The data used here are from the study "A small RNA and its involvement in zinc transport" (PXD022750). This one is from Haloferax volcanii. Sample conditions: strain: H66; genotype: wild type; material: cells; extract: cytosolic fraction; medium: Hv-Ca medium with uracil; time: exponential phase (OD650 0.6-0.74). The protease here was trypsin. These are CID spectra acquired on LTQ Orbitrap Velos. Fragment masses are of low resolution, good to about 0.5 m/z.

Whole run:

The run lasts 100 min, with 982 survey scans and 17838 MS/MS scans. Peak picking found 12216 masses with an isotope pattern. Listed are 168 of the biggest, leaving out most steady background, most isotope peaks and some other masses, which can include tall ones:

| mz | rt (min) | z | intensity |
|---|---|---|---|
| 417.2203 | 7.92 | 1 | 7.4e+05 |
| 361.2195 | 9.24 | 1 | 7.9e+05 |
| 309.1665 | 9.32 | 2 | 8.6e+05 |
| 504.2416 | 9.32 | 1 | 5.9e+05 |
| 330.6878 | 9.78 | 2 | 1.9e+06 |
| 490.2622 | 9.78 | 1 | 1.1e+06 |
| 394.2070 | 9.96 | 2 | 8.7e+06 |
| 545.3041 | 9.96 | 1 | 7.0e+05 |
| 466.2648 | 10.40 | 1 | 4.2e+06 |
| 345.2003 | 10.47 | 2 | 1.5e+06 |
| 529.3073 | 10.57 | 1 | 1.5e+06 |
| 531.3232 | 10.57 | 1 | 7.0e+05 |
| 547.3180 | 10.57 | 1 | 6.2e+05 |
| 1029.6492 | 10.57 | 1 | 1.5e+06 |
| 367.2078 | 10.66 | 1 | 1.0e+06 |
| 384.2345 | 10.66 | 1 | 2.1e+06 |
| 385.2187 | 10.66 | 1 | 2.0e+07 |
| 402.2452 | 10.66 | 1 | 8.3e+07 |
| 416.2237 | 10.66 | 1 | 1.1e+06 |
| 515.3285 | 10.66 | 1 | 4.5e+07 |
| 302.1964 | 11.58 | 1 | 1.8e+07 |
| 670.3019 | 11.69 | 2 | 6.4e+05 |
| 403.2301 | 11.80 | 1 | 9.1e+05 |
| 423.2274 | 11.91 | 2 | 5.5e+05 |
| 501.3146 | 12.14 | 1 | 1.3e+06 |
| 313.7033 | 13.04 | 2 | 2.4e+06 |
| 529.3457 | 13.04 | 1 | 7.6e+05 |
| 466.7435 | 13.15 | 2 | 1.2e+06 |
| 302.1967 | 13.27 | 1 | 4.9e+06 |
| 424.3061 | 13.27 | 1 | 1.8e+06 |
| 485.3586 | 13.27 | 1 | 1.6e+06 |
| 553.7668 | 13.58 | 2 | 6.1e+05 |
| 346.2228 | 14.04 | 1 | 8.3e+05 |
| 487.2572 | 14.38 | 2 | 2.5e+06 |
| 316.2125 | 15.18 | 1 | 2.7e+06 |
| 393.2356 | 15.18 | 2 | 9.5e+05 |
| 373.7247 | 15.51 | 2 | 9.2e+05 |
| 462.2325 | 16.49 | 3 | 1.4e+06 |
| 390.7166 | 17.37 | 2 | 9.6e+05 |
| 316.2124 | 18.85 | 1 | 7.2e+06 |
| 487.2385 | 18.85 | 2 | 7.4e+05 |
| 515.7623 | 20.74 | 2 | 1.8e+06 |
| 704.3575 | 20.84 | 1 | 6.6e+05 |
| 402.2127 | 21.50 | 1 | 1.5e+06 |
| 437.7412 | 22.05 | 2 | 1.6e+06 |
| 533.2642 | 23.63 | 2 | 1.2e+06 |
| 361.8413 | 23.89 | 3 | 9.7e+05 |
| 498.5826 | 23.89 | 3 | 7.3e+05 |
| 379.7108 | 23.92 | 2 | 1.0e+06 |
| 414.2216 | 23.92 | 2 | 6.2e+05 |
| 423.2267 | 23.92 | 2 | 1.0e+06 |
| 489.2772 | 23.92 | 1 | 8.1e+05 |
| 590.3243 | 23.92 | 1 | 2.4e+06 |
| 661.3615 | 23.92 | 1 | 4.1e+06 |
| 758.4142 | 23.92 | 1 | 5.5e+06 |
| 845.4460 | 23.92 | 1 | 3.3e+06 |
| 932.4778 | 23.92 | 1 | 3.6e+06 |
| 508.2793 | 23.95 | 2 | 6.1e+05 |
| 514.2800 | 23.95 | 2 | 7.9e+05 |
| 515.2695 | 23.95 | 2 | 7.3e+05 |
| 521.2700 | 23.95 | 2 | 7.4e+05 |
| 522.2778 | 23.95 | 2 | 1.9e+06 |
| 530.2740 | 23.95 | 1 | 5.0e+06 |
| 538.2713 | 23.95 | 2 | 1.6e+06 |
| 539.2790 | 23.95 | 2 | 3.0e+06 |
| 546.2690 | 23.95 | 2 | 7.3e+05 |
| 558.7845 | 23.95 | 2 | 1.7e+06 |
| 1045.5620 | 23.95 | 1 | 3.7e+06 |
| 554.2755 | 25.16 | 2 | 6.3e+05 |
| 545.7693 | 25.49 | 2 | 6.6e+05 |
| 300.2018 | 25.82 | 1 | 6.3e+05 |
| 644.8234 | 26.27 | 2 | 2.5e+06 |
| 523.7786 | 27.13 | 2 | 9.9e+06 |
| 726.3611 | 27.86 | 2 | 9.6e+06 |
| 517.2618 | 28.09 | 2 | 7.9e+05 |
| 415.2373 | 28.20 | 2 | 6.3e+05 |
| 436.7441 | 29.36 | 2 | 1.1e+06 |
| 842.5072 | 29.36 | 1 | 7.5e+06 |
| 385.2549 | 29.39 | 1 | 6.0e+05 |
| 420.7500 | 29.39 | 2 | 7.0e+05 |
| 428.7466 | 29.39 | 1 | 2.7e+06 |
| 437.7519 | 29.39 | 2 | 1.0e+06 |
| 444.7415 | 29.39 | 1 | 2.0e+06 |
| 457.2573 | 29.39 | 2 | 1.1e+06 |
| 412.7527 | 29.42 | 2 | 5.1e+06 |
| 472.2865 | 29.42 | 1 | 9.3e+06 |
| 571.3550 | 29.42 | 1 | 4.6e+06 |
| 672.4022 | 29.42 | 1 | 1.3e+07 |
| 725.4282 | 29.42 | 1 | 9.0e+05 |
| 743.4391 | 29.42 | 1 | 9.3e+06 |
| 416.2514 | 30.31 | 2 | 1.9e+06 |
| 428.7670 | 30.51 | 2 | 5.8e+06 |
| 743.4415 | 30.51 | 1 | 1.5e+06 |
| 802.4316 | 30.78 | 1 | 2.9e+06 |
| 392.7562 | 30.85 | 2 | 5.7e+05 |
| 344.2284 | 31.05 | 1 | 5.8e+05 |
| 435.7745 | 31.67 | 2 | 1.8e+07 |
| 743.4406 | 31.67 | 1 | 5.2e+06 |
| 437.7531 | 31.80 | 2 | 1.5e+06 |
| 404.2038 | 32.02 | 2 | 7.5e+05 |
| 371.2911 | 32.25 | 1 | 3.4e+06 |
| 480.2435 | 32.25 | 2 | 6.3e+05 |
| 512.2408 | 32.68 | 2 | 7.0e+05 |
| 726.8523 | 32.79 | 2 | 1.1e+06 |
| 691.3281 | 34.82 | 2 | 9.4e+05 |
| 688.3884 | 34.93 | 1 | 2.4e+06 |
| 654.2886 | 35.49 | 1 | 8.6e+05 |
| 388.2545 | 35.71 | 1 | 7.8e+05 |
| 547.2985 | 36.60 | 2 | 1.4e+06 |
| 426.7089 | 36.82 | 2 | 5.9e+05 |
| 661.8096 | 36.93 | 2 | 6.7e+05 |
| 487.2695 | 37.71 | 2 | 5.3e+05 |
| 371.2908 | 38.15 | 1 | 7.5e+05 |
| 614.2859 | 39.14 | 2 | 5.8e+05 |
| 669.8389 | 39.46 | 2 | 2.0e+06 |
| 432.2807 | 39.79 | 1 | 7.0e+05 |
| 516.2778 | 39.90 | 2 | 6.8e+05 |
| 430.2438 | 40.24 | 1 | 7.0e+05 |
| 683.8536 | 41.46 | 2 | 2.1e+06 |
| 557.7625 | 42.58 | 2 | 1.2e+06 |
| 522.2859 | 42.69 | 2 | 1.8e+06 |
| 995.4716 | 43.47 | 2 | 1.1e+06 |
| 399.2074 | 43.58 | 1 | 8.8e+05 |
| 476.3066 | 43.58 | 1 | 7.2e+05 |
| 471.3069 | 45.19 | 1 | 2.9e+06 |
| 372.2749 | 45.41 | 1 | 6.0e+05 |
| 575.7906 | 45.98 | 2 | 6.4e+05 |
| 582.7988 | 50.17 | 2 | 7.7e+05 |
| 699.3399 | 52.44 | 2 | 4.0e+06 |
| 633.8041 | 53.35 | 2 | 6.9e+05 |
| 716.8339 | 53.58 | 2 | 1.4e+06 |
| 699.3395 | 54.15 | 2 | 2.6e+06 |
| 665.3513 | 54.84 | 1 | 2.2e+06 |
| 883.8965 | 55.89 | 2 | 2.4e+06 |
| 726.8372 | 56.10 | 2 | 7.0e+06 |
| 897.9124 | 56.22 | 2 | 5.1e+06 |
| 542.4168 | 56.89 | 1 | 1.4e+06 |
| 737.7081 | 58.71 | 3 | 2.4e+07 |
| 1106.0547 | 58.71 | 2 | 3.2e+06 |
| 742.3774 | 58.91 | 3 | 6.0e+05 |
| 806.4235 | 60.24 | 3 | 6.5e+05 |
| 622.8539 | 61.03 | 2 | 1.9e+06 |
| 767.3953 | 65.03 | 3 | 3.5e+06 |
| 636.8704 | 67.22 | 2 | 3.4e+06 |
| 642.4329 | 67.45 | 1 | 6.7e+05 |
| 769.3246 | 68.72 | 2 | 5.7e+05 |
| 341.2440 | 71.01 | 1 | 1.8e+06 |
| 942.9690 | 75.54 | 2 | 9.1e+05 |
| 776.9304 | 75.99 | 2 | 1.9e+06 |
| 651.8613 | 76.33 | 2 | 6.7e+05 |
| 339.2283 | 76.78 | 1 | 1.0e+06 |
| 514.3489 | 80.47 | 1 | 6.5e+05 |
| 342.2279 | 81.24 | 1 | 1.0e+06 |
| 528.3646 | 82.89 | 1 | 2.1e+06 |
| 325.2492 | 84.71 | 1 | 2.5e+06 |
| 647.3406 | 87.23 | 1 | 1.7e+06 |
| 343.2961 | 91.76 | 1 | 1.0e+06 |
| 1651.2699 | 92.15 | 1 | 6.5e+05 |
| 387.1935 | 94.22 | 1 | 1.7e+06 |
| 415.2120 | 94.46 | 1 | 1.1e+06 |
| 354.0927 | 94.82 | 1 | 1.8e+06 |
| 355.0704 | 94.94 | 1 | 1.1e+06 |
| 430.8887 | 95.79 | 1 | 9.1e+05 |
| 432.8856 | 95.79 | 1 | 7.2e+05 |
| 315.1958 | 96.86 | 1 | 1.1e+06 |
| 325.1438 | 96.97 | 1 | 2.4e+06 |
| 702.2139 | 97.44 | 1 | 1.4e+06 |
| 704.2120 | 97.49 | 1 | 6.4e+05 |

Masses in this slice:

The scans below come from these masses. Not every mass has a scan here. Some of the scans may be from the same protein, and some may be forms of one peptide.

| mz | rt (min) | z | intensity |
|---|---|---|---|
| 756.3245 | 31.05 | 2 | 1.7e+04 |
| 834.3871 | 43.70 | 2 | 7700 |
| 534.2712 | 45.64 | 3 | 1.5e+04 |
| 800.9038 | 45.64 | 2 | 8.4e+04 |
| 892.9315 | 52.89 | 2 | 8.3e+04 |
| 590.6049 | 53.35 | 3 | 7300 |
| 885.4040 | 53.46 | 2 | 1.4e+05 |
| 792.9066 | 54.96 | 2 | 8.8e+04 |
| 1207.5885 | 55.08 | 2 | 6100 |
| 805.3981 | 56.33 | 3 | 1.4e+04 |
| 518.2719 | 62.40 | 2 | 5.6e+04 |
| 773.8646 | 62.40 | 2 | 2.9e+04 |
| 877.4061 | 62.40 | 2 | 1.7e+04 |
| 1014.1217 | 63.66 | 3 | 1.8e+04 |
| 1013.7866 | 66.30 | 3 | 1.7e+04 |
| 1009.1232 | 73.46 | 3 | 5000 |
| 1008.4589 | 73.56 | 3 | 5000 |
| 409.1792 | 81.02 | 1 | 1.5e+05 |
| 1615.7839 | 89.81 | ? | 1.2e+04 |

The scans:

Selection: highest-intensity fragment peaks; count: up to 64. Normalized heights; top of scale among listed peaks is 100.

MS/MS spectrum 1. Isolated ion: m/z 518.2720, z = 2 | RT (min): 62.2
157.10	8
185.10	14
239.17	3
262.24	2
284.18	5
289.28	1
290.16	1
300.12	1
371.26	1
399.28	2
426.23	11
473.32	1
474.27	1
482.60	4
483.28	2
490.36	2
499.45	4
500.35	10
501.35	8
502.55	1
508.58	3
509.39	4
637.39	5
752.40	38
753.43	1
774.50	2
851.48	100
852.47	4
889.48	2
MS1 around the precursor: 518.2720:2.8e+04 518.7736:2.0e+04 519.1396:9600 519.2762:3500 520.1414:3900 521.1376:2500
Sequences that fit: {"ALVDDFLDK": 0.99}
Matched peaks:
| m/z | ion |
|---|---|
| 851.48 | y7 |
| 752.40 | y6 |
| 185.10 | b2 |
| 426.23 | y7++ |
| 157.10 | a2 |
| 637.39 | y5 |
| 284.18 | b3 |
| 852.47 | y7 M+1 |
| 509.39 | parent-H2O++ |
| 774.50 | b7 |
| 889.48 | b8 |
| 399.28 | b4 |
| 753.43 | y6 M+1 |

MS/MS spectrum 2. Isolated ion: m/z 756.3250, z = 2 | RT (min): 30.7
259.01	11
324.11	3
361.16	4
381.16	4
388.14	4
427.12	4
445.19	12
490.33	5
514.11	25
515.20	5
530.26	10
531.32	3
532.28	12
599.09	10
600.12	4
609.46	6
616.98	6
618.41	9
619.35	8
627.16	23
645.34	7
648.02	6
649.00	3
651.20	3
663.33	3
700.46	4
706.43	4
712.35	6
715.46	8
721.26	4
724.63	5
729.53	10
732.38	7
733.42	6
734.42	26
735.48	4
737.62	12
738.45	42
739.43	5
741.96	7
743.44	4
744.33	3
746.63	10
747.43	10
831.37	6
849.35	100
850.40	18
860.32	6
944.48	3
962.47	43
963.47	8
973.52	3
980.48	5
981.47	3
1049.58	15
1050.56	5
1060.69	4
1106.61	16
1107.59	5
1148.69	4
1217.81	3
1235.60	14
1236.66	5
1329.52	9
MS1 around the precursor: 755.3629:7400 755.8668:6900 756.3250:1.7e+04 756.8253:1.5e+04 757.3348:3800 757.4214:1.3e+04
Sequences that fit: {"EM[Oxidation]EGSIDDEETIK": 0.99}
Matched peaks:
| m/z | ion |
|---|---|
| 849.35 | y7 |
| 962.47 | y8 |
| 734.42 | y6 |
| 850.40 | y7 M+1 |
| 1106.61 | y10 |
| 1049.58 | y9 |
| 1235.60 | y11 |
| 445.19 | b4-H2O |
| 532.28 | b5-H2O |
| 259.01 | b2-H2O |
| 618.41 | y11++ |
| 963.47 | y8 M+1 |
| 619.35 | y5 |
| 645.34 | b6-H2O |
| 831.37 | y7-H2O |
| 490.33 | y4 |
| 1236.66 | y11 M+1 |
| 1107.59 | y10 M+1 |
| 1050.56 | y9 M+1 |
| 735.48 | y6 M+1 |
| 388.14 | b3-H2O |
| 361.16 | y3 |
| 944.48 | y8-H2O |
| 663.33 | b6 |

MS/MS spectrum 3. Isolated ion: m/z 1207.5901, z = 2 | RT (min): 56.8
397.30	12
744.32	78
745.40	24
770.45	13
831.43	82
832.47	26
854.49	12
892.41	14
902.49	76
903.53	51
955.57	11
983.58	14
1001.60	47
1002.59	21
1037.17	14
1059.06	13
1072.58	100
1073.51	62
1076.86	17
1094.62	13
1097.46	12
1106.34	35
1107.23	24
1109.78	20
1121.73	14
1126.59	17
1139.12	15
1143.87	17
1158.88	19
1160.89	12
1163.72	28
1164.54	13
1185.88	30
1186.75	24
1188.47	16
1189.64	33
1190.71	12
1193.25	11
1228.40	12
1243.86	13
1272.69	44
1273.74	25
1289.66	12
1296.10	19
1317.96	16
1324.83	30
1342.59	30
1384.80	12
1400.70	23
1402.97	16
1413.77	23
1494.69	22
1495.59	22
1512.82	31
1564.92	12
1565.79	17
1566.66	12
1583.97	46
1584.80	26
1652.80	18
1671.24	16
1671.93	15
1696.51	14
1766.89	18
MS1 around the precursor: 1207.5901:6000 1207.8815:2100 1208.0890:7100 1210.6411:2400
Sequences that fit: {"LVESGYDSYQSIAVASPGELSNK": 0.90}
Matched peaks:
| m/z | ion |
|---|---|
| 1072.58 | y11 |
| 831.43 | y8 |
| 744.32 | y7 |
| 902.49 | y9 |
| 1073.51 | y11 M+1 |
| 903.53 | y9 M+1 |
| 1001.60 | y10 |
| 1583.97 | b15 |
| 1272.69 | y13 |
| 1512.82 | b14 |
| 1185.88 | y12 |
| 1342.59 | b12 |
| 832.47 | y8 M+1 |
| 1584.80 | b15 M+1 |
| 1273.74 | y13 M+1 |
| 745.40 | y7 M+1 |
| 1186.75 | y12 M+1 |
| 1413.77 | b13 |
| 1400.70 | y14 |
| 1494.69 | b14-H2O |
| 1495.59 | b14-H2O M+1 |
| 1002.59 | y10 M+1 |
| 1652.80 | b16-H2O |
| 1565.79 | b15-H2O |
| 983.58 | y10-H2O |
| 1037.17 | y20++ |
| 1566.66 | b15-H2O M+1 |

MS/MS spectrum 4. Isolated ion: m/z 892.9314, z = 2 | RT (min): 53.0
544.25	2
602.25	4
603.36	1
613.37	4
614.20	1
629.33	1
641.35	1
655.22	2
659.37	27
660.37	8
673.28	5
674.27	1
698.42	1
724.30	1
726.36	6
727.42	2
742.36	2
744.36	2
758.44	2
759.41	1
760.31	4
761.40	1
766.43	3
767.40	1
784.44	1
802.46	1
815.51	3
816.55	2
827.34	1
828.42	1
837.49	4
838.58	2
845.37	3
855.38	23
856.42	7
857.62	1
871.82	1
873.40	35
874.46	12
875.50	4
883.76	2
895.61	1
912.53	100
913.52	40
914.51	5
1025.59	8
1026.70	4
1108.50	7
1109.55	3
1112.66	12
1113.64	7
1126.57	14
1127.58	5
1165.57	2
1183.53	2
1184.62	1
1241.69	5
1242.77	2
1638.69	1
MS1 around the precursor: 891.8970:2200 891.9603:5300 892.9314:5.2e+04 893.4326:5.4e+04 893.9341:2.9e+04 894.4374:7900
Sequences that fit: {"AEDDLESLPGVGPATADK": 0.99}
Matched peaks:
| m/z | ion |
|---|---|
| 912.53 | y10 |
| 913.52 | y10 M+1 |
| 873.40 | b8 |
| 659.37 | y7 |
| 855.38 | b8-H2O |
| 1126.57 | b11 |
| 874.46 | b8 M+1 |
| 1112.66 | y12 |
| 660.37 | y7 M+1 |
| 1025.59 | y11 |
| 1113.64 | y12 M+1 |
| 1108.50 | b11-H2O |
| 726.36 | y15-H2O++ |
| 673.28 | b6 |
| 1241.69 | y13 |
| 1127.58 | b11 M+1 |
| 602.25 | y6 |
| 760.31 | b7 |
| 1026.70 | y11 M+1 |
| 815.51 | y9 |
| 845.37 | a8 |
| 1242.77 | y13 M+1 |
| 758.44 | y8 |
| 1183.53 | b12 |
| 742.36 | b7-H2O |
| 816.55 | y9 M+1 |
| 1165.57 | b12-H2O |
| 603.36 | y6 M+1 |
| 674.27 | b6 M+1 |
| 761.40 | b7 M+1 |
| 1184.62 | b12 M+1 |
| 759.41 | y8 M+1 |

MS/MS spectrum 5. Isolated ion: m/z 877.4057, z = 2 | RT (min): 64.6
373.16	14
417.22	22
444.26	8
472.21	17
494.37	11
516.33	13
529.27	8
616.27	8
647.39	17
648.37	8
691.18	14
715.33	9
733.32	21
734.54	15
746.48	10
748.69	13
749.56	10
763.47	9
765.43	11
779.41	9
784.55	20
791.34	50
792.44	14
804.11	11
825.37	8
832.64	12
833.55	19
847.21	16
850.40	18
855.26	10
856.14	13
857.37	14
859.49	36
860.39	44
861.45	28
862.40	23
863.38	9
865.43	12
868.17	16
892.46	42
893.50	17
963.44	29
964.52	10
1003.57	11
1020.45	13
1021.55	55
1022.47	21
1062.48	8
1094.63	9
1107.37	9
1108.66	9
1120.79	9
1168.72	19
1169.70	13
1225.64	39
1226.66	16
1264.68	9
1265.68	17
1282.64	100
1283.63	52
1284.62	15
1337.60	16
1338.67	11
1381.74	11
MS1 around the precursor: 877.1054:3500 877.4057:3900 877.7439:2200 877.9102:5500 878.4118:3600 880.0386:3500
Sequences that fit: {"DAADVGGFETGSMVLER": 0.99}
Matched peaks:
| m/z | ion |
|---|---|
| 1282.64 | y12 |
| 1021.55 | y9 |
| 1283.63 | y12 M+1 |
| 791.34 | y7 |
| 892.46 | y8 |
| 1225.64 | y11 |
| 963.44 | b10 |
| 417.22 | y3 |
| 1022.47 | y9 M+1 |
| 733.32 | b8 |
| 784.55 | y15++ |
| 1168.72 | y10 |
| 472.21 | b5 |
| 647.39 | y5 |
| 893.50 | y8 M+1 |
| 1226.66 | y11 M+1 |
| 1337.60 | b14 |
| 792.44 | y7 M+1 |
| 373.16 | b4 |
| 1169.70 | y10 M+1 |
| 516.33 | y4 |
| 1020.45 | b11 |
| 1381.74 | y13 |
| 1338.67 | b14 M+1 |
| 964.52 | b10 M+1 |
| 1107.37 | b12 |
| 715.33 | b8-H2O |
| 648.37 | y5 M+1 |
| 444.26 | a5 |
| 529.27 | b6 |

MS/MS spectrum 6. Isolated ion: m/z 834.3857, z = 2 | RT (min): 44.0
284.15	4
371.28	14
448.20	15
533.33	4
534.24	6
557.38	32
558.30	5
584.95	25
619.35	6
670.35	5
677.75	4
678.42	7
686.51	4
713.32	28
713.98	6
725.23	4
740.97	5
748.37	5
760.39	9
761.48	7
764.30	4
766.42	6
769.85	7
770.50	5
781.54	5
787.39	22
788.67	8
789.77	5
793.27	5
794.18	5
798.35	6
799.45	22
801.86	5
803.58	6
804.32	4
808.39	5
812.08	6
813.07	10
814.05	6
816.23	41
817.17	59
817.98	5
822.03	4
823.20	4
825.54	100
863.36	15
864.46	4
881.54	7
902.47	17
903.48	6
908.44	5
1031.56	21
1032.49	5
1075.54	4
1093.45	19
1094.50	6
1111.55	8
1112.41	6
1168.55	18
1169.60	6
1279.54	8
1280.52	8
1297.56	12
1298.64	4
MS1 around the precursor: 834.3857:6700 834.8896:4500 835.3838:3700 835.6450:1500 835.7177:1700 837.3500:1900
Sequences that fit: {"ELAGEHEDTEWPVR": 0.99}
Matched peaks:
| m/z | ion |
|---|---|
| 825.54 | parent-H2O++ |
| 557.38 | y4 |
| 713.32 | y12++ |
| 584.95 | y9++ |
| 787.39 | y6 |
| 1031.56 | y8 |
| 1093.45 | b10-H2O |
| 1168.55 | y9 |
| 902.47 | y7 |
| 863.36 | b8-H2O |
| 371.28 | y3 or b4 |
| 1297.56 | b11 or y10 |
| 1279.54 | b11-H2O |
| 1280.52 | b11-H2O M+1 |
| 1111.55 | b10 |
| 881.54 | b8 |
| 903.48 | y7 M+1 |
| 1169.60 | y9 M+1 |
| 619.35 | b6-H2O |
| 1094.50 | b10-H2O M+1 |
| 766.42 | b7 |
| 1112.41 | b10 M+1 |
| 748.37 | b7-H2O |
| 558.30 | y4 M+1 |
| 1032.49 | y8 M+1 |
| 864.46 | b8-H2O M+1 |
| 686.51 | y5 |

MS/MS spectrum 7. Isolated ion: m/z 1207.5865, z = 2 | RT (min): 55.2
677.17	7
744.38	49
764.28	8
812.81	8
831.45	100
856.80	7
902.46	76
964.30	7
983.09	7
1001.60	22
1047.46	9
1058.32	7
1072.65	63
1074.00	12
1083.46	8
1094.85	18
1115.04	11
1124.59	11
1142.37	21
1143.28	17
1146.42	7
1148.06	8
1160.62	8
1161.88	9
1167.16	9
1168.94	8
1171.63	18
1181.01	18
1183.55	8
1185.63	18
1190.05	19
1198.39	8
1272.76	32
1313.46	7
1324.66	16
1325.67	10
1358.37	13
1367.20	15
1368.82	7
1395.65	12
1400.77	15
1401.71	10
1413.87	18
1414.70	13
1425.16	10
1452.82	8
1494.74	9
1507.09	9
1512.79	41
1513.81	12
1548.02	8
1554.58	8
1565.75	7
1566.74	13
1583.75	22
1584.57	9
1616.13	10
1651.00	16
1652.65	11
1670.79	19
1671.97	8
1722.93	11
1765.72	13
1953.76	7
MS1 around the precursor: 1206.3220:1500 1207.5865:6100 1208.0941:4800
Same precursor as scan 3, but 2 min earlier. Recurring here: that scan's y7, y8, y9, y10, y11, y12, y13 and y14.
Sequences that fit: {"LVESGYDSYQSIAVASPGELSNK": 0.99}
Matched peaks:
| m/z | ion |
|---|---|
| 831.45 | y8 |
| 902.46 | y9 |
| 1072.65 | y11 |
| 744.38 | y7 |
| 1512.79 | b14 |
| 1272.76 | y13 |
| 1583.75 | b15 |
| 1001.60 | y10 |
| 1670.79 | b16 |
| 1185.63 | y12 |
| 1324.66 | b12-H2O |
| 1651.00 | y16 |
| 1400.77 | y14 |
| 1566.74 | b15-NH3 |
| 1513.81 | b14 M+1 |
| 1395.65 | b13-H2O |
| 1124.59 | b10-H2O |
| 1401.71 | y14 M+1 |
| 1325.67 | b12-H2O M+1 |
| 1584.57 | b15 M+1 |
| 1494.74 | b14-H2O |
| 1671.97 | b16 M+1 |
| 764.28 | b7 |
| 1565.75 | b15-H2O |

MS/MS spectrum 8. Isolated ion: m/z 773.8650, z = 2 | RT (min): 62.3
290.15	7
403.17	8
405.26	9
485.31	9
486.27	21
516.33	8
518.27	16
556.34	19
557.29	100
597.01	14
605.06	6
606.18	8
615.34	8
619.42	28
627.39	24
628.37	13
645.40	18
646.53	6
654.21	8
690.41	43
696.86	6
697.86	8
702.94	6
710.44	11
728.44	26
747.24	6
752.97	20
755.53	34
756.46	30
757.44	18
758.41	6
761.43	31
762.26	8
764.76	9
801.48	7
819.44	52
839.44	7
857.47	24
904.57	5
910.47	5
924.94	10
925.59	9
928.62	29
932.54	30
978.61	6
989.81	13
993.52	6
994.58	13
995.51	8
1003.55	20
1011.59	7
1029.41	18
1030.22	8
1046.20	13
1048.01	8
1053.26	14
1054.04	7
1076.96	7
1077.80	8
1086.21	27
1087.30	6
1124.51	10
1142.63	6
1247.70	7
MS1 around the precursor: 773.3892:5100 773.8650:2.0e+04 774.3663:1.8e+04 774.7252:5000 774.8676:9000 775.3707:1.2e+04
Sequences that fit: {"GLEDEALEATLDDR": 0.99}
Matched peaks:
| m/z | ion |
|---|---|
| 819.44 | y7 |
| 690.41 | y6 |
| 932.54 | y8 |
| 928.62 | b9 |
| 619.42 | y5 |
| 728.44 | b7 |
| 857.47 | b8 |
| 1003.55 | y9 |
| 1029.41 | b10 |
| 518.27 | y4 |
| 710.44 | b7-H2O |
| 1124.51 | b11-H2O |
| 405.26 | y3 |
| 764.76 | parent-H2O++ |
| 516.33 | a5 |
| 615.34 | b6 |
| 1030.22 | b10 M+1 |
| 839.44 | b8-H2O |
| 1011.59 | b10-H2O |
| 801.48 | y7-H2O |
| 1247.70 | y11 |
| 290.15 | y2 |
| 1142.63 | b11 |
| 910.47 | b9-H2O |

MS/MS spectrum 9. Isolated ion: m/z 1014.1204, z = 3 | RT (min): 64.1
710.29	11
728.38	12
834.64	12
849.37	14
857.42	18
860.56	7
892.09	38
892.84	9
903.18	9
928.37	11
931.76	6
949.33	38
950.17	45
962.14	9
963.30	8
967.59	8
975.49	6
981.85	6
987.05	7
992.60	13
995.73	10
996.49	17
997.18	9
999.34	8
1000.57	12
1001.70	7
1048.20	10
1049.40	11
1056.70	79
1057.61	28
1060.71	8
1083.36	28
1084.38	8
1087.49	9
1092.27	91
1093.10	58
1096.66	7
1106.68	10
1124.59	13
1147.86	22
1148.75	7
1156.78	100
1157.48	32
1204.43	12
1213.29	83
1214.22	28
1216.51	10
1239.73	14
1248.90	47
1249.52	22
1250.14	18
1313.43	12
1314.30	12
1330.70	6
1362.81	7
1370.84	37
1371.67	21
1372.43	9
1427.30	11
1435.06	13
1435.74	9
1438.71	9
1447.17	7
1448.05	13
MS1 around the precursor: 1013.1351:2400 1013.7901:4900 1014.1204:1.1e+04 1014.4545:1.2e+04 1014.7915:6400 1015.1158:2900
Sequences that fit: {"GLEDEALEATLDDREM[Oxidation]EGSIDDEETIK with an M+1 precursor": 0.90}
Matched peaks:
| m/z | ion |
|---|---|
| 1156.78 | y20++ |
| 1092.27 | y19++ |
| 1213.29 | y21++ |
| 1056.70 | y18++ |
| 1248.90 | y22++ |
| 892.09 | y15++ |
| 949.33 | y16++ |
| 1370.84 | y24++ |
| 857.42 | b8 |
| 849.37 | y7 |
| 1435.06 | y25++ |
| 1124.59 | b11-H2O |
| 834.64 | y14++ |
| 728.38 | b7 |
| 1313.43 | y23++ |
| 1049.40 | y9 |
| 928.37 | b9 |
| 710.29 | b7-H2O |
| 1106.68 | y10 |
| 903.18 | b16++ |
| 967.59 | b17++ |
| 1447.17 | b26++ |
| 987.05 | b18-H2O++ |

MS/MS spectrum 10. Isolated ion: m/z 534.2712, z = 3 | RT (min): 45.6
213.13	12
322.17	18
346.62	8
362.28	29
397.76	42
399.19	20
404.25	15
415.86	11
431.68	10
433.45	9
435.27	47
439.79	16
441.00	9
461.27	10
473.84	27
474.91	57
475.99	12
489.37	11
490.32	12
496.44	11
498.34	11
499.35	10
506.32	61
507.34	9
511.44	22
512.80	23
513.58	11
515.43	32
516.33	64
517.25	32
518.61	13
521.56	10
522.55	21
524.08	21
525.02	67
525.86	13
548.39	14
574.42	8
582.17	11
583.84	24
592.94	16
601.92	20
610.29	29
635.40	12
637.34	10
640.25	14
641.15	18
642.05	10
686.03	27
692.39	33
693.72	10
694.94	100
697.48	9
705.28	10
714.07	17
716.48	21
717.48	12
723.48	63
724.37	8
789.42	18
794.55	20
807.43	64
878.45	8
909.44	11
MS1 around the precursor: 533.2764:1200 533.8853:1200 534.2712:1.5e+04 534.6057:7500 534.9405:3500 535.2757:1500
Sequences that fit: {"LVDAPNLADGEAIM[Oxidation]R": 0.99}
Matched peaks:
| m/z | ion |
|---|---|
| 694.94 | y13++ |
| 807.43 | y7 |
| 723.48 | b7 |
| 506.32 | y4 |
| 474.91 | b10-H2O++ |
| 435.27 | y3 |
| 397.76 | b8++ |
| 692.39 | y6 |
| 610.29 | b6 |
| 362.28 | b7++ |
| 583.84 | b12++ |
| 601.92 | y11++ |
| 794.55 | b8 |
| 399.19 | b4 |
| 322.17 | y2 |
| 714.07 | b14++ |
| 439.79 | y8++ |
| 404.25 | y7++ |
| 548.39 | b11++ |
| 635.40 | y5 |
| 213.13 | b2 |
| 909.44 | b9 |
| 496.44 | y9++ or b5 |
| 637.34 | y12++ |
| 507.34 | y4 M+1 |
| 724.37 | b7 M+1 |
| 878.45 | y8 |

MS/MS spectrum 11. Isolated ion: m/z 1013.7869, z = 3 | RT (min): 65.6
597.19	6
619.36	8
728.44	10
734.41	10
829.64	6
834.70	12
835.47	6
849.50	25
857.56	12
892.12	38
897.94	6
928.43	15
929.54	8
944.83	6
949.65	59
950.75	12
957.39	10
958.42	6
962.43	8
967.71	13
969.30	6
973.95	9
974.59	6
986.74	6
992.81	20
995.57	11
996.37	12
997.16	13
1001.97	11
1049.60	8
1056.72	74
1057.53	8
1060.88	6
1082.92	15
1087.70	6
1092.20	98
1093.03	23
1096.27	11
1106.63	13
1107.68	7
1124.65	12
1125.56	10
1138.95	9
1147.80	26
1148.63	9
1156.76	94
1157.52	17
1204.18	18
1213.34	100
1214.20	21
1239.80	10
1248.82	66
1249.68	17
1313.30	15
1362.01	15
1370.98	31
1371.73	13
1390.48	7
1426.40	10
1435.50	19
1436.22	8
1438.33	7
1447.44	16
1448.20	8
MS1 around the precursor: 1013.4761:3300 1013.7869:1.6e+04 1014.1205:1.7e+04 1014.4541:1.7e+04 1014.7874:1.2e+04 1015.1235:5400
Compared with scan 2, the neutral mass is about 1527.70 Da heavier. The peaks in common include scan 2's y5, y6, y7, y8, y9 and y10.
Sequences that fit: {"GLEDEALEATLDDREM[Oxidation]EGSIDDEETIK": 0.99}
Matched peaks:
| m/z | ion |
|---|---|
| 1213.34 | y21++ |
| 1092.20 | y19++ |
| 1156.76 | y20++ |
| 1056.72 | y18++ |
| 1248.82 | y22++ |
| 949.65 | y16++ |
| 892.12 | y15++ |
| 1370.98 | y24++ |
| 849.50 | y7 |
| 1435.50 | y25++ |
| 1447.44 | b26++ |
| 928.43 | b9 |
| 1313.30 | y23++ |
| 967.71 | b17++ |
| 1106.63 | y10 |
| 834.70 | y14++ |
| 857.56 | b8 |
| 1124.65 | b11-H2O |
| 996.37 | b18++ |
| 1096.27 | b20++ |
| 728.44 | b7 |
| 957.39 | y25+++ |
| 1125.56 | b11-H2O M+1 |
| 734.41 | y6 |
| 1239.80 | y22-H2O++ or b12-H2O |
| 1049.60 | y9 |
| 619.36 | y5 |
| 962.43 | y8 |
| 929.54 | b9 M+1 |
| 1438.33 | b26-H2O++ |
| 1107.68 | y10 M+1 |
| 829.64 | b15++ |
| 597.19 | b6-H2O |

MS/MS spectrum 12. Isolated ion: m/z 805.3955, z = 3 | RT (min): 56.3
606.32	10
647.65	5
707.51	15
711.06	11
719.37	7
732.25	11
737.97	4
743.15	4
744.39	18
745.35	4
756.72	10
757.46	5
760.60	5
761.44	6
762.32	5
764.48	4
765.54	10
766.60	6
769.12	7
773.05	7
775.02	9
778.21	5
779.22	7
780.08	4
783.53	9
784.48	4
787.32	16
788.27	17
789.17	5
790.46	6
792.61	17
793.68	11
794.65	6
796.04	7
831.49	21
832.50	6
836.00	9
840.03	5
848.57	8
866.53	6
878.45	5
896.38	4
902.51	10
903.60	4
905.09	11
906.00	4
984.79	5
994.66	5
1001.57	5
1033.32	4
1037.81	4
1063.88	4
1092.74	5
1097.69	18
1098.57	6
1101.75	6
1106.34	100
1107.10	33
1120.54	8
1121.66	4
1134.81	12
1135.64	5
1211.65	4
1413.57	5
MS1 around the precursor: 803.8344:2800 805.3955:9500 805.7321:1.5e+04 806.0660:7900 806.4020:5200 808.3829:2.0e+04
The same neutral mass as scan 3, at another charge and at about the same time. Recurring here: that scan's b13, y7, y8, y9 and y10.
Sequences that fit: {"LVESGYDSYQSIAVASPGELSNK": 0.90}
Matched peaks:
| m/z | ion |
|---|---|
| 831.49 | y8 |
| 744.39 | y7 |
| 792.61 | b15++ |
| 707.51 | b13++ |
| 1134.81 | b22++ |
| 902.51 | y9 |
| 606.32 | b11-H2O++ |
| 756.72 | b14++ |
| 836.00 | b16++ |
| 783.53 | b15-H2O++ |
| 832.50 | y8 M+1 |
| 1101.75 | y21++ |
| 1001.57 | y10 |
| 1413.57 | b13 |
| 903.60 | y9 M+1 |
| 745.35 | y7 M+1 |
| 764.48 | b7 |

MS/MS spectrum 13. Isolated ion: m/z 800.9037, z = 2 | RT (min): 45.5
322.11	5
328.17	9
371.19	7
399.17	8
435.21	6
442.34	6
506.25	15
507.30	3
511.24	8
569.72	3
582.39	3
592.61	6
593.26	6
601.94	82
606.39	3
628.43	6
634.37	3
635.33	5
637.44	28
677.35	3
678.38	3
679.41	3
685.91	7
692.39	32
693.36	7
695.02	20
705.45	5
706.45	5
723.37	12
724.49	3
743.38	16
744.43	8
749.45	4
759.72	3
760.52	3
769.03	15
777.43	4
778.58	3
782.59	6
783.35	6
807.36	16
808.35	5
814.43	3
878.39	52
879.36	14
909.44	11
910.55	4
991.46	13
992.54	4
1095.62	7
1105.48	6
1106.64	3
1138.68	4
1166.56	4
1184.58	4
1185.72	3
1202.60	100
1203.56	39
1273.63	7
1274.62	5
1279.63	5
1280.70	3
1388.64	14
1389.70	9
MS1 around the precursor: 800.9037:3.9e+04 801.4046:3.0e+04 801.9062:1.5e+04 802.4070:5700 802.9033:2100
The same neutral mass as scan 10, at another charge and at about the same time. The peaks in common include scan 10's y4, y5, y6, y7, y8, y11++, y12++ and y13++.
Sequences that fit: {"LVDAPNLADGEAIM[Oxidation]R": 0.99}
Matched peaks:
| m/z | ion |
|---|---|
| 1202.60 | y11 |
| 601.94 | y11++ |
| 878.39 | y8 |
| 1203.56 | y11 M+1 |
| 692.39 | y6 |
| 637.44 | y12++ |
| 695.02 | y13++ |
| 807.36 | y7 |
| 506.25 | y4 |
| 879.36 | y8 M+1 |
| 1388.64 | y13 |
| 991.46 | y9 |
| 723.37 | b7 |
| 909.44 | b9 |
| 328.17 | b3 |
| 1389.70 | y13 M+1 |
| 399.17 | b4 |
| 693.36 | y6 M+1 |
| 1095.62 | b11 |
| 371.19 | a4 |
| 1273.63 | y12 |
| 435.21 | y3 |
| 1105.48 | y10 |
| 593.26 | b6-NH3 |
| 705.45 | b7-H2O |
| 1279.63 | b13 |
| 1274.62 | y12 M+1 |
| 635.33 | y5 |
| 808.35 | y7 M+1 |
| 322.11 | y2 |
| 1166.56 | b12 |
| 992.54 | y9 M+1 |
| 910.55 | b9 M+1 |
| 777.43 | b8-NH3 |
| 1184.58 | y11-H2O |
| 1280.70 | b13 M+1 |
| 724.49 | b7 M+1 |
| 582.39 | a6 |
| 507.30 | y4 M+1 |
| 1106.64 | y10 M+1 |
| 1185.72 | y11-H2O M+1 |

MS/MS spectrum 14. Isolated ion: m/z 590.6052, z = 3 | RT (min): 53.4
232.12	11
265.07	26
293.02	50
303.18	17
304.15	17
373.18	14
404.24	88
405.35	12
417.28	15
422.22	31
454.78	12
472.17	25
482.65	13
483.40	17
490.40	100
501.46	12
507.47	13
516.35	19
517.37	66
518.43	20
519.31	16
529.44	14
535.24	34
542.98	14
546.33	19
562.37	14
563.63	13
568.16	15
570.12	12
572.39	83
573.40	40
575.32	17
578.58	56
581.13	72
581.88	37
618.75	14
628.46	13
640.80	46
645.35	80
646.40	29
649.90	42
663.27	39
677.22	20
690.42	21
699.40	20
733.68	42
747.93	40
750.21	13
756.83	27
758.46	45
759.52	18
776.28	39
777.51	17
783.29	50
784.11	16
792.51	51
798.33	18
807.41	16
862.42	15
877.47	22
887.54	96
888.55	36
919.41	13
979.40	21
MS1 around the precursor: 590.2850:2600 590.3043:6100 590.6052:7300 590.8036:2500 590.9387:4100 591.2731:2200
Compared with scan 5, this peptide measures about 16.00 Da heavier. Shared peaks include that scan's b4, b5, y3 and y4. Moved by the same mass, divided by the ion's charge: scan 5's y5 to 663.27, y7 to 807.41, y15++ to 792.51.
Sequences that fit: {"DAADVGGFETGSM[Oxidation]VLER": 0.99}
Matched peaks:
| m/z | ion |
|---|---|
| 404.24 | y7++ |
| 792.51 | y15++ |
| 733.68 | b15++ |
| 649.90 | y12++ |
| 663.27 | y5 |
| 756.83 | y14++ |
| 472.17 | b5 |
| 699.40 | y13++ |
| 677.22 | b14++ |
| 516.35 | y4 |
| 798.33 | b16++ |
| 304.15 | y2 |
| 807.41 | y7 |
| 862.42 | b9 |
| 568.16 | b7-H2O |
| 417.28 | y3 |
| 373.18 | b4 |
| 618.75 | b13-H2O++ |
| 750.21 | y6 |
| 454.78 | y8++ |

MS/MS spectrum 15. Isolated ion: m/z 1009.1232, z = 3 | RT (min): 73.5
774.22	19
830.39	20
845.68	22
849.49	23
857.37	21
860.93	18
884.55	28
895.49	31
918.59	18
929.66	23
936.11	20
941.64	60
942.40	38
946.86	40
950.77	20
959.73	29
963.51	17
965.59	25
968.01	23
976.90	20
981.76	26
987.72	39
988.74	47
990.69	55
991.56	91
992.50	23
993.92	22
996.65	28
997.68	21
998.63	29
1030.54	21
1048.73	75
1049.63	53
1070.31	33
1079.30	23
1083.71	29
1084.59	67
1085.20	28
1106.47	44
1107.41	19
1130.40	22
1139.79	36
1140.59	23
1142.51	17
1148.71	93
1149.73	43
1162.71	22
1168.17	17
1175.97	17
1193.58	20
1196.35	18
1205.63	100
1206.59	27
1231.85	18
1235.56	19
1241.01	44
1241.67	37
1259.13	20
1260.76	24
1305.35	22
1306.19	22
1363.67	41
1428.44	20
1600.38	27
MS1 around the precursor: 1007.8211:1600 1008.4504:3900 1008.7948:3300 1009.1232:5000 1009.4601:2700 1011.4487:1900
Sequences that fit: {"GLEDEALEATLDDREMEGSIDDEETIK with an M+2 precursor": 0.90}
Matched peaks:
| m/z | ion |
|---|---|
| 1148.71 | y20++ |
| 1048.73 | y18++ |
| 941.64 | y16++ |
| 1106.47 | y10 |
| 1241.01 | y22++ |
| 987.72 | b18++ |
| 959.73 | b17++ |
| 849.49 | y7 |
| 1305.35 | y23++ |
| 857.37 | b8 |
| 1107.41 | y10 M+1 |
| 1235.56 | y11 |
| 1142.51 | b11 |

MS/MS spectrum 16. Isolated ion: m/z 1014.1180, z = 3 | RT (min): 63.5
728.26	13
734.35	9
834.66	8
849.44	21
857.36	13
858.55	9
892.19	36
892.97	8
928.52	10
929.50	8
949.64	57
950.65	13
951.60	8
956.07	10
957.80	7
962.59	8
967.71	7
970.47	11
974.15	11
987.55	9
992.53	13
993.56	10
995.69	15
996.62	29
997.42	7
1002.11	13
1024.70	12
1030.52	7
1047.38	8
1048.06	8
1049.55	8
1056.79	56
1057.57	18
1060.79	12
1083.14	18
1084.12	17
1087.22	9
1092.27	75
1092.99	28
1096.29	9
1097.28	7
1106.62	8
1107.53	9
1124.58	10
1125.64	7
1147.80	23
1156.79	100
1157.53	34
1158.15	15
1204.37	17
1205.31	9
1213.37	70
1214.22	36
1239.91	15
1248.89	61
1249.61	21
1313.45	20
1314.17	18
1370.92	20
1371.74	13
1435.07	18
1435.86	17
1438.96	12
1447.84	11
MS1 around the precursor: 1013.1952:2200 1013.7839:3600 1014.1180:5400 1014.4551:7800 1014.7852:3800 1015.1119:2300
Sequences that fit: {"GLEDEALEATLDDREM[Oxidation]EGSIDDEETIK with an M+1 precursor": 0.50}
Matched peaks:
| m/z | ion |
|---|---|
| 1156.79 | y20++ |
| 1092.27 | y19++ |
| 1213.37 | y21++ |
| 1248.89 | y22++ |
| 949.64 | y16++ |
| 1056.79 | y18++ |
| 892.19 | y15++ |
| 849.44 | y7 |
| 1370.92 | y24++ |
| 1313.45 | y23++ |
| 1435.07 | y25++ |
| 857.36 | b8 |
| 728.26 | b7 |
| 928.52 | b9 |
| 1124.58 | b11-H2O |
| 1096.29 | b20++ |
| 734.35 | y6 |
| 858.55 | b8 M+1 |
| 834.66 | y14++ |
| 1106.62 | y10 |
| 962.59 | y8 |
| 1049.55 | y9 |
| 1030.52 | b19-H2O++ |
| 1125.64 | b11-H2O M+1 |
| 967.71 | b17++ |

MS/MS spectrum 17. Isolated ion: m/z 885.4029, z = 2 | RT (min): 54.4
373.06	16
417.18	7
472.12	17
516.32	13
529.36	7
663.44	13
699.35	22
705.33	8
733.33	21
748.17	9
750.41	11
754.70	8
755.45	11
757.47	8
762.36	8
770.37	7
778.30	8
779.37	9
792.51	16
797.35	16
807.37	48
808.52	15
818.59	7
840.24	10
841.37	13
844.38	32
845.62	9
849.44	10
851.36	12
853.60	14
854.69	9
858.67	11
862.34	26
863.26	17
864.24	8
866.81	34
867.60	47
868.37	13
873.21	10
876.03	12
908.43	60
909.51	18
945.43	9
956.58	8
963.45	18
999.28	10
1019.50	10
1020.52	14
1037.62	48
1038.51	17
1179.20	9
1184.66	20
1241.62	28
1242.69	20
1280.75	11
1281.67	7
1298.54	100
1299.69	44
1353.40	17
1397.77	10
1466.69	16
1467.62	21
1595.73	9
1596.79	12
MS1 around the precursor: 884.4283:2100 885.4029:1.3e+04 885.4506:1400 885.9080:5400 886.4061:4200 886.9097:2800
Same neutral mass as scan 14, at another charge. Shared peaks include scan 14's b9, y3, y4, y5, y6, y7, y13++ and y15++.
Sequences that fit: {"DAADVGGFETGSM[Oxidation]VLER": 0.99}
Matched peaks:
| m/z | ion |
|---|---|
| 1298.54 | y12 |
| 908.43 | y8 |
| 807.37 | y7 |
| 1037.62 | y9 |
| 1299.69 | y12 M+1 |
| 844.38 | b9-H2O |
| 1241.62 | y11 |
| 862.34 | b9 |
| 699.35 | y13++ |
| 733.33 | b8 |
| 1184.66 | y10 |
| 1242.69 | y11 M+1 |
| 909.51 | y8 M+1 |
| 963.45 | b10 |
| 863.26 | b9 M+1 |
| 1038.51 | y9 M+1 |
| 472.12 | b5 |
| 1353.40 | b14 |
| 1466.69 | b15 |
| 792.51 | y15++ |
| 373.06 | b4 |
| 808.52 | y7 M+1 |
| 1020.52 | b11 or y9-NH3 |
| 663.44 | y5 |
| 516.32 | y4 |
| 750.41 | y6 |
| 1397.77 | y13 |
| 1019.50 | y9-H2O |
| 1595.73 | b16 |
| 945.43 | b10-H2O |
| 705.33 | a8 |
| 529.36 | b6 |
| 417.18 | y3 |

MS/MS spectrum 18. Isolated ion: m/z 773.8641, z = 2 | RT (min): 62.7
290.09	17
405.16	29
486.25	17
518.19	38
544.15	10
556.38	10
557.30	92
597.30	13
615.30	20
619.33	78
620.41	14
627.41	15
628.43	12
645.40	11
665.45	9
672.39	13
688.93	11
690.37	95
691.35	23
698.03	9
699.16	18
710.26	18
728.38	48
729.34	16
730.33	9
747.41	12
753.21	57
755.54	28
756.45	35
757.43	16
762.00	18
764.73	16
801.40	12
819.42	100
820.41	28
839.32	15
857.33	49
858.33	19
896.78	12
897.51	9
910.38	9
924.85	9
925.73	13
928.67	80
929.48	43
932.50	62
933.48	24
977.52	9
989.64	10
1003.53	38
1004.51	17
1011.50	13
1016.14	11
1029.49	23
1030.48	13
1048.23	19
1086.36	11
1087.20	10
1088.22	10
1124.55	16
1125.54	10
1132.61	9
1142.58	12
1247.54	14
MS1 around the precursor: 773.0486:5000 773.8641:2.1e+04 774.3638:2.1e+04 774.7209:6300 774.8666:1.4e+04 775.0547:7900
Same precursor as scan 8 and at about the same time. The peaks in common include scan 8's y3, y4, y5, y6, y7, y8, y9 and y11.
Sequences that fit: {"GLEDEALEATLDDR": 0.99}
Matched peaks:
| m/z | ion |
|---|---|
| 819.42 | y7 |
| 690.37 | y6 |
| 619.33 | y5 |
| 932.50 | y8 |
| 857.33 | b8 |
| 728.38 | b7 |
| 518.19 | y4 |
| 1003.53 | y9 |
| 405.16 | y3 |
| 820.41 | y7 M+1 |
| 933.48 | y8 M+1 |
| 691.35 | y6 M+1 |
| 1029.49 | b10 |
| 615.30 | b6 |
| 858.33 | b8 M+1 |
| 1004.51 | y9 M+1 |
| 290.09 | y2 |
| 764.73 | parent-H2O++ |
| 729.34 | b7 M+1 |
| 1124.55 | b11-H2O |
| 839.32 | b8-H2O |
| 620.41 | y5 M+1 |
| 1247.54 | y11 |
| 672.39 | y6-H2O |
| 597.30 | b6-H2O |
| 1030.48 | b10 M+1 |
| 1011.50 | b10-H2O |
| 801.40 | y7-H2O |
| 1142.58 | b11 |
| 688.93 | y12++ |
| 1125.54 | b11-H2O M+1 |
| 544.15 | b5 |
| 910.38 | b9-H2O |
| 1132.61 | y10 |

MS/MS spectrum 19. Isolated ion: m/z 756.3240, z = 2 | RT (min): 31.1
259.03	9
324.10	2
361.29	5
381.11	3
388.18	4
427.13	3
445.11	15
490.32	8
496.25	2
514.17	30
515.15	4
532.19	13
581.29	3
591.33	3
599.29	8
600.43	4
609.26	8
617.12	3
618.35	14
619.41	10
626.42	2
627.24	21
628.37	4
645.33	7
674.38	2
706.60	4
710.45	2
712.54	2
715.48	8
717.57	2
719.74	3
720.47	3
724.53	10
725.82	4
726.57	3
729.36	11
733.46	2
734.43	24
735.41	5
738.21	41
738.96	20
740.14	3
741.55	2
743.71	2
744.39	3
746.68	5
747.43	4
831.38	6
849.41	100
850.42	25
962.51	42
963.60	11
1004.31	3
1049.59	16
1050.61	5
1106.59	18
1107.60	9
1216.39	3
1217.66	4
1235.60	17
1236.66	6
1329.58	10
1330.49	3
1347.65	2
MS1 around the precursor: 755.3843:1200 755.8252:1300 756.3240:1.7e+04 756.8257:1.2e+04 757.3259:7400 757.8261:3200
The same precursor as scan 2 and at about the same time. Shared peaks include that scan's y5, y6, y7, y8, y9, y10, y11 and y11++.
Sequences that fit: {"EM[Oxidation]EGSIDDEETIK": 0.99}
Matched peaks:
| m/z | ion |
|---|---|
| 849.41 | y7 |
| 962.51 | y8 |
| 850.42 | y7 M+1 |
| 734.43 | y6 |
| 1106.59 | y10 |
| 1235.60 | y11 |
| 1049.59 | y9 |
| 445.11 | b4-H2O |
| 618.35 | y11++ |
| 532.19 | b5-H2O |
| 963.60 | y8 M+1 |
| 619.41 | y5 |
| 259.03 | b2-H2O |
| 1107.60 | y10 M+1 |
| 490.32 | y4 |
| 645.33 | b6-H2O |
| 831.38 | y7-H2O |
| 1236.66 | y11 M+1 |
| 361.29 | y3 |
| 1050.61 | y9 M+1 |
| 735.41 | y6 M+1 |
| 388.18 | b3-H2O |
| 1217.66 | y11-H2O |
| 747.43 | parent-H2O++ |
| 1004.31 | b9-H2O |
| 1347.65 | b12-H2O |

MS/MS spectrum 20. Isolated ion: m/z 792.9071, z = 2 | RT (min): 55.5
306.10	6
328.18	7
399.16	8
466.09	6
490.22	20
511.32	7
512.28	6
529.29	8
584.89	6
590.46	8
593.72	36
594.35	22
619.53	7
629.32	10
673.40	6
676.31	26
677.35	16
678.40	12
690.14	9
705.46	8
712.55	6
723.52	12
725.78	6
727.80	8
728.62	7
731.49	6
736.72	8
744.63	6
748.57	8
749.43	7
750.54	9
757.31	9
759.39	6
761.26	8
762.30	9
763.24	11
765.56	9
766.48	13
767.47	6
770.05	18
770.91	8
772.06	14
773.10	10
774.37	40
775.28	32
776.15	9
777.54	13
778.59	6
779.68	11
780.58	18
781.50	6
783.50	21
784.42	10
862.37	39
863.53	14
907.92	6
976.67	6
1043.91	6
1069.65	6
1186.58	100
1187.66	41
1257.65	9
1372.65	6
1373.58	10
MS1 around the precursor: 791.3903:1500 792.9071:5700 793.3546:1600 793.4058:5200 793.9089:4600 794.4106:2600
Compared with scan 10, the neutral mass is about 15.99 Da lighter. The peaks in common include scan 10's b4. Moved by the same mass, divided by the ion's charge: that scan's y2 to 306.10, y4 to 490.22, y6 to 676.31, y8 to 862.37, y11++ to 593.72.
Sequences that fit: {"LVDAPNLADGEAIMR": 0.99}
Matched peaks:
| m/z | ion |
|---|---|
| 1186.58 | y11 |
| 1187.66 | y11 M+1 |
| 862.37 | y8 |
| 593.72 | y11++ |
| 676.31 | y6 |
| 490.22 | y4 |
| 863.53 | y8 M+1 |
| 629.32 | y12++ |
| 1257.65 | y12 |
| 399.16 | b4 |
| 705.46 | b7-H2O |
| 328.18 | b3 |
| 306.10 | y2 |
| 584.89 | y11-H2O++ |
| 1372.65 | y13 |

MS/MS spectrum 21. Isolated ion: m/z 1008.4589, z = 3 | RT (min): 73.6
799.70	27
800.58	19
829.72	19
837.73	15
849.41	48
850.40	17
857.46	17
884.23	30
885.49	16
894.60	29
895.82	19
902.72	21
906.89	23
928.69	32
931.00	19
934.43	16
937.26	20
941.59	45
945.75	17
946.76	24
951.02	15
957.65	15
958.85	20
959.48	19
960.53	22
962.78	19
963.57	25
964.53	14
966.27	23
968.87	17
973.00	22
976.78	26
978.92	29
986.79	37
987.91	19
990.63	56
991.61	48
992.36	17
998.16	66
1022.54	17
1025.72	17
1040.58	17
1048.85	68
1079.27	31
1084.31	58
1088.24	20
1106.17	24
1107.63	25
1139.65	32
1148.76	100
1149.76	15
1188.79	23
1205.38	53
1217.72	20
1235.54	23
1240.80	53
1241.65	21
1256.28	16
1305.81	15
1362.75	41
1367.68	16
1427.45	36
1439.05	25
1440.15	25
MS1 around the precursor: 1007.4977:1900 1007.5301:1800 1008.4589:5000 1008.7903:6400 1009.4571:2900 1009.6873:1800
Compared with scan 11, this peptide measures about 15.98 Da lighter. The peaks in common include that scan's b8, b15++ and y7. Moved by the same mass, divided by the ion's charge: scan 11's b17++ to 959.48, b20++ to 1088.24, b26++ to 1439.05, y15++ to 884.23, y16++ to 941.59.
Sequences that fit: {"GLEDEALEATLDDREMEGSIDDEETIK": 0.99}
Matched peaks:
| m/z | ion |
|---|---|
| 1148.76 | y20++ |
| 1048.85 | y18++ |
| 998.16 | y17++ |
| 1084.31 | y19++ |
| 1240.80 | y22++ |
| 1205.38 | y21++ |
| 849.41 | y7 |
| 941.59 | y16++ |
| 1362.75 | y24++ |
| 1427.45 | y25++ |
| 884.23 | y15++ |
| 1439.05 | b26++ |
| 1235.54 | y11 |
| 1088.24 | b20++ |
| 959.48 | b17++ |
| 829.72 | b15++ |
| 850.40 | y7 M+1 |
| 857.46 | b8 |

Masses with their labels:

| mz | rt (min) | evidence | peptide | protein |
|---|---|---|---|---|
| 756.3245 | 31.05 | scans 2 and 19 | EM[Oxidation]EGSIDDEETIK | radA |
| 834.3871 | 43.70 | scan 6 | ELAGEHEDTEWPVR | radA |
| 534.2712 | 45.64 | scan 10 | LVDAPNLADGEAIM[Oxidation]R | radA |
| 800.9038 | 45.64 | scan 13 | LVDAPNLADGEAIM[Oxidation]R | radA |
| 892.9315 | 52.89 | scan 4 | AEDDLESLPGVGPATADK | radA |
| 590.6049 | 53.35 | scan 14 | DAADVGGFETGSM[Oxidation]VLER | radA |
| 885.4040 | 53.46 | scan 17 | DAADVGGFETGSM[Oxidation]VLER | radA |
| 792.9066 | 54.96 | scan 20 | LVDAPNLADGEAIMR | radA |
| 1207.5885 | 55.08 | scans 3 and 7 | LVESGYDSYQSIAVASPGELSNK | radA |
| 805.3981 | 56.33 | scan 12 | LVESGYDSYQSIAVASPGELSNK | radA |
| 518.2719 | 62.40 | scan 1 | ALVDDFLDK | radA |
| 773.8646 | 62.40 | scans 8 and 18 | GLEDEALEATLDDR | radA |
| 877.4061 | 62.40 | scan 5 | DAADVGGFETGSMVLER | radA |
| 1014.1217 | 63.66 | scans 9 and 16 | GLEDEALEATLDDREM[Oxidation]EGSIDDEETIK with an M+1 precursor | radA |
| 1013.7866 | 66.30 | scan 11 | GLEDEALEATLDDREM[Oxidation]EGSIDDEETIK | radA |
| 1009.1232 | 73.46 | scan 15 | GLEDEALEATLDDREMEGSIDDEETIK with an M+2 precursor | radA |
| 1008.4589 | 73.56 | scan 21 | GLEDEALEATLDDREMEGSIDDEETIK | radA |
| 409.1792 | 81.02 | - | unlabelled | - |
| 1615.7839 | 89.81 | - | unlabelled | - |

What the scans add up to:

- Scans 1, 2, 3, 4, 5, 6, 7, 8, 9, 10, 11, 12, 13, 14, 15, 17, 18, 19, 20 and 21: 9 peptides of DNA repair and recombination protein RadA (radA, Q48328). These scans cover residues 2-42, 59-75, 157-192, 213-226 and 320-334 of its 343 residues. Scan 16 may belong here too.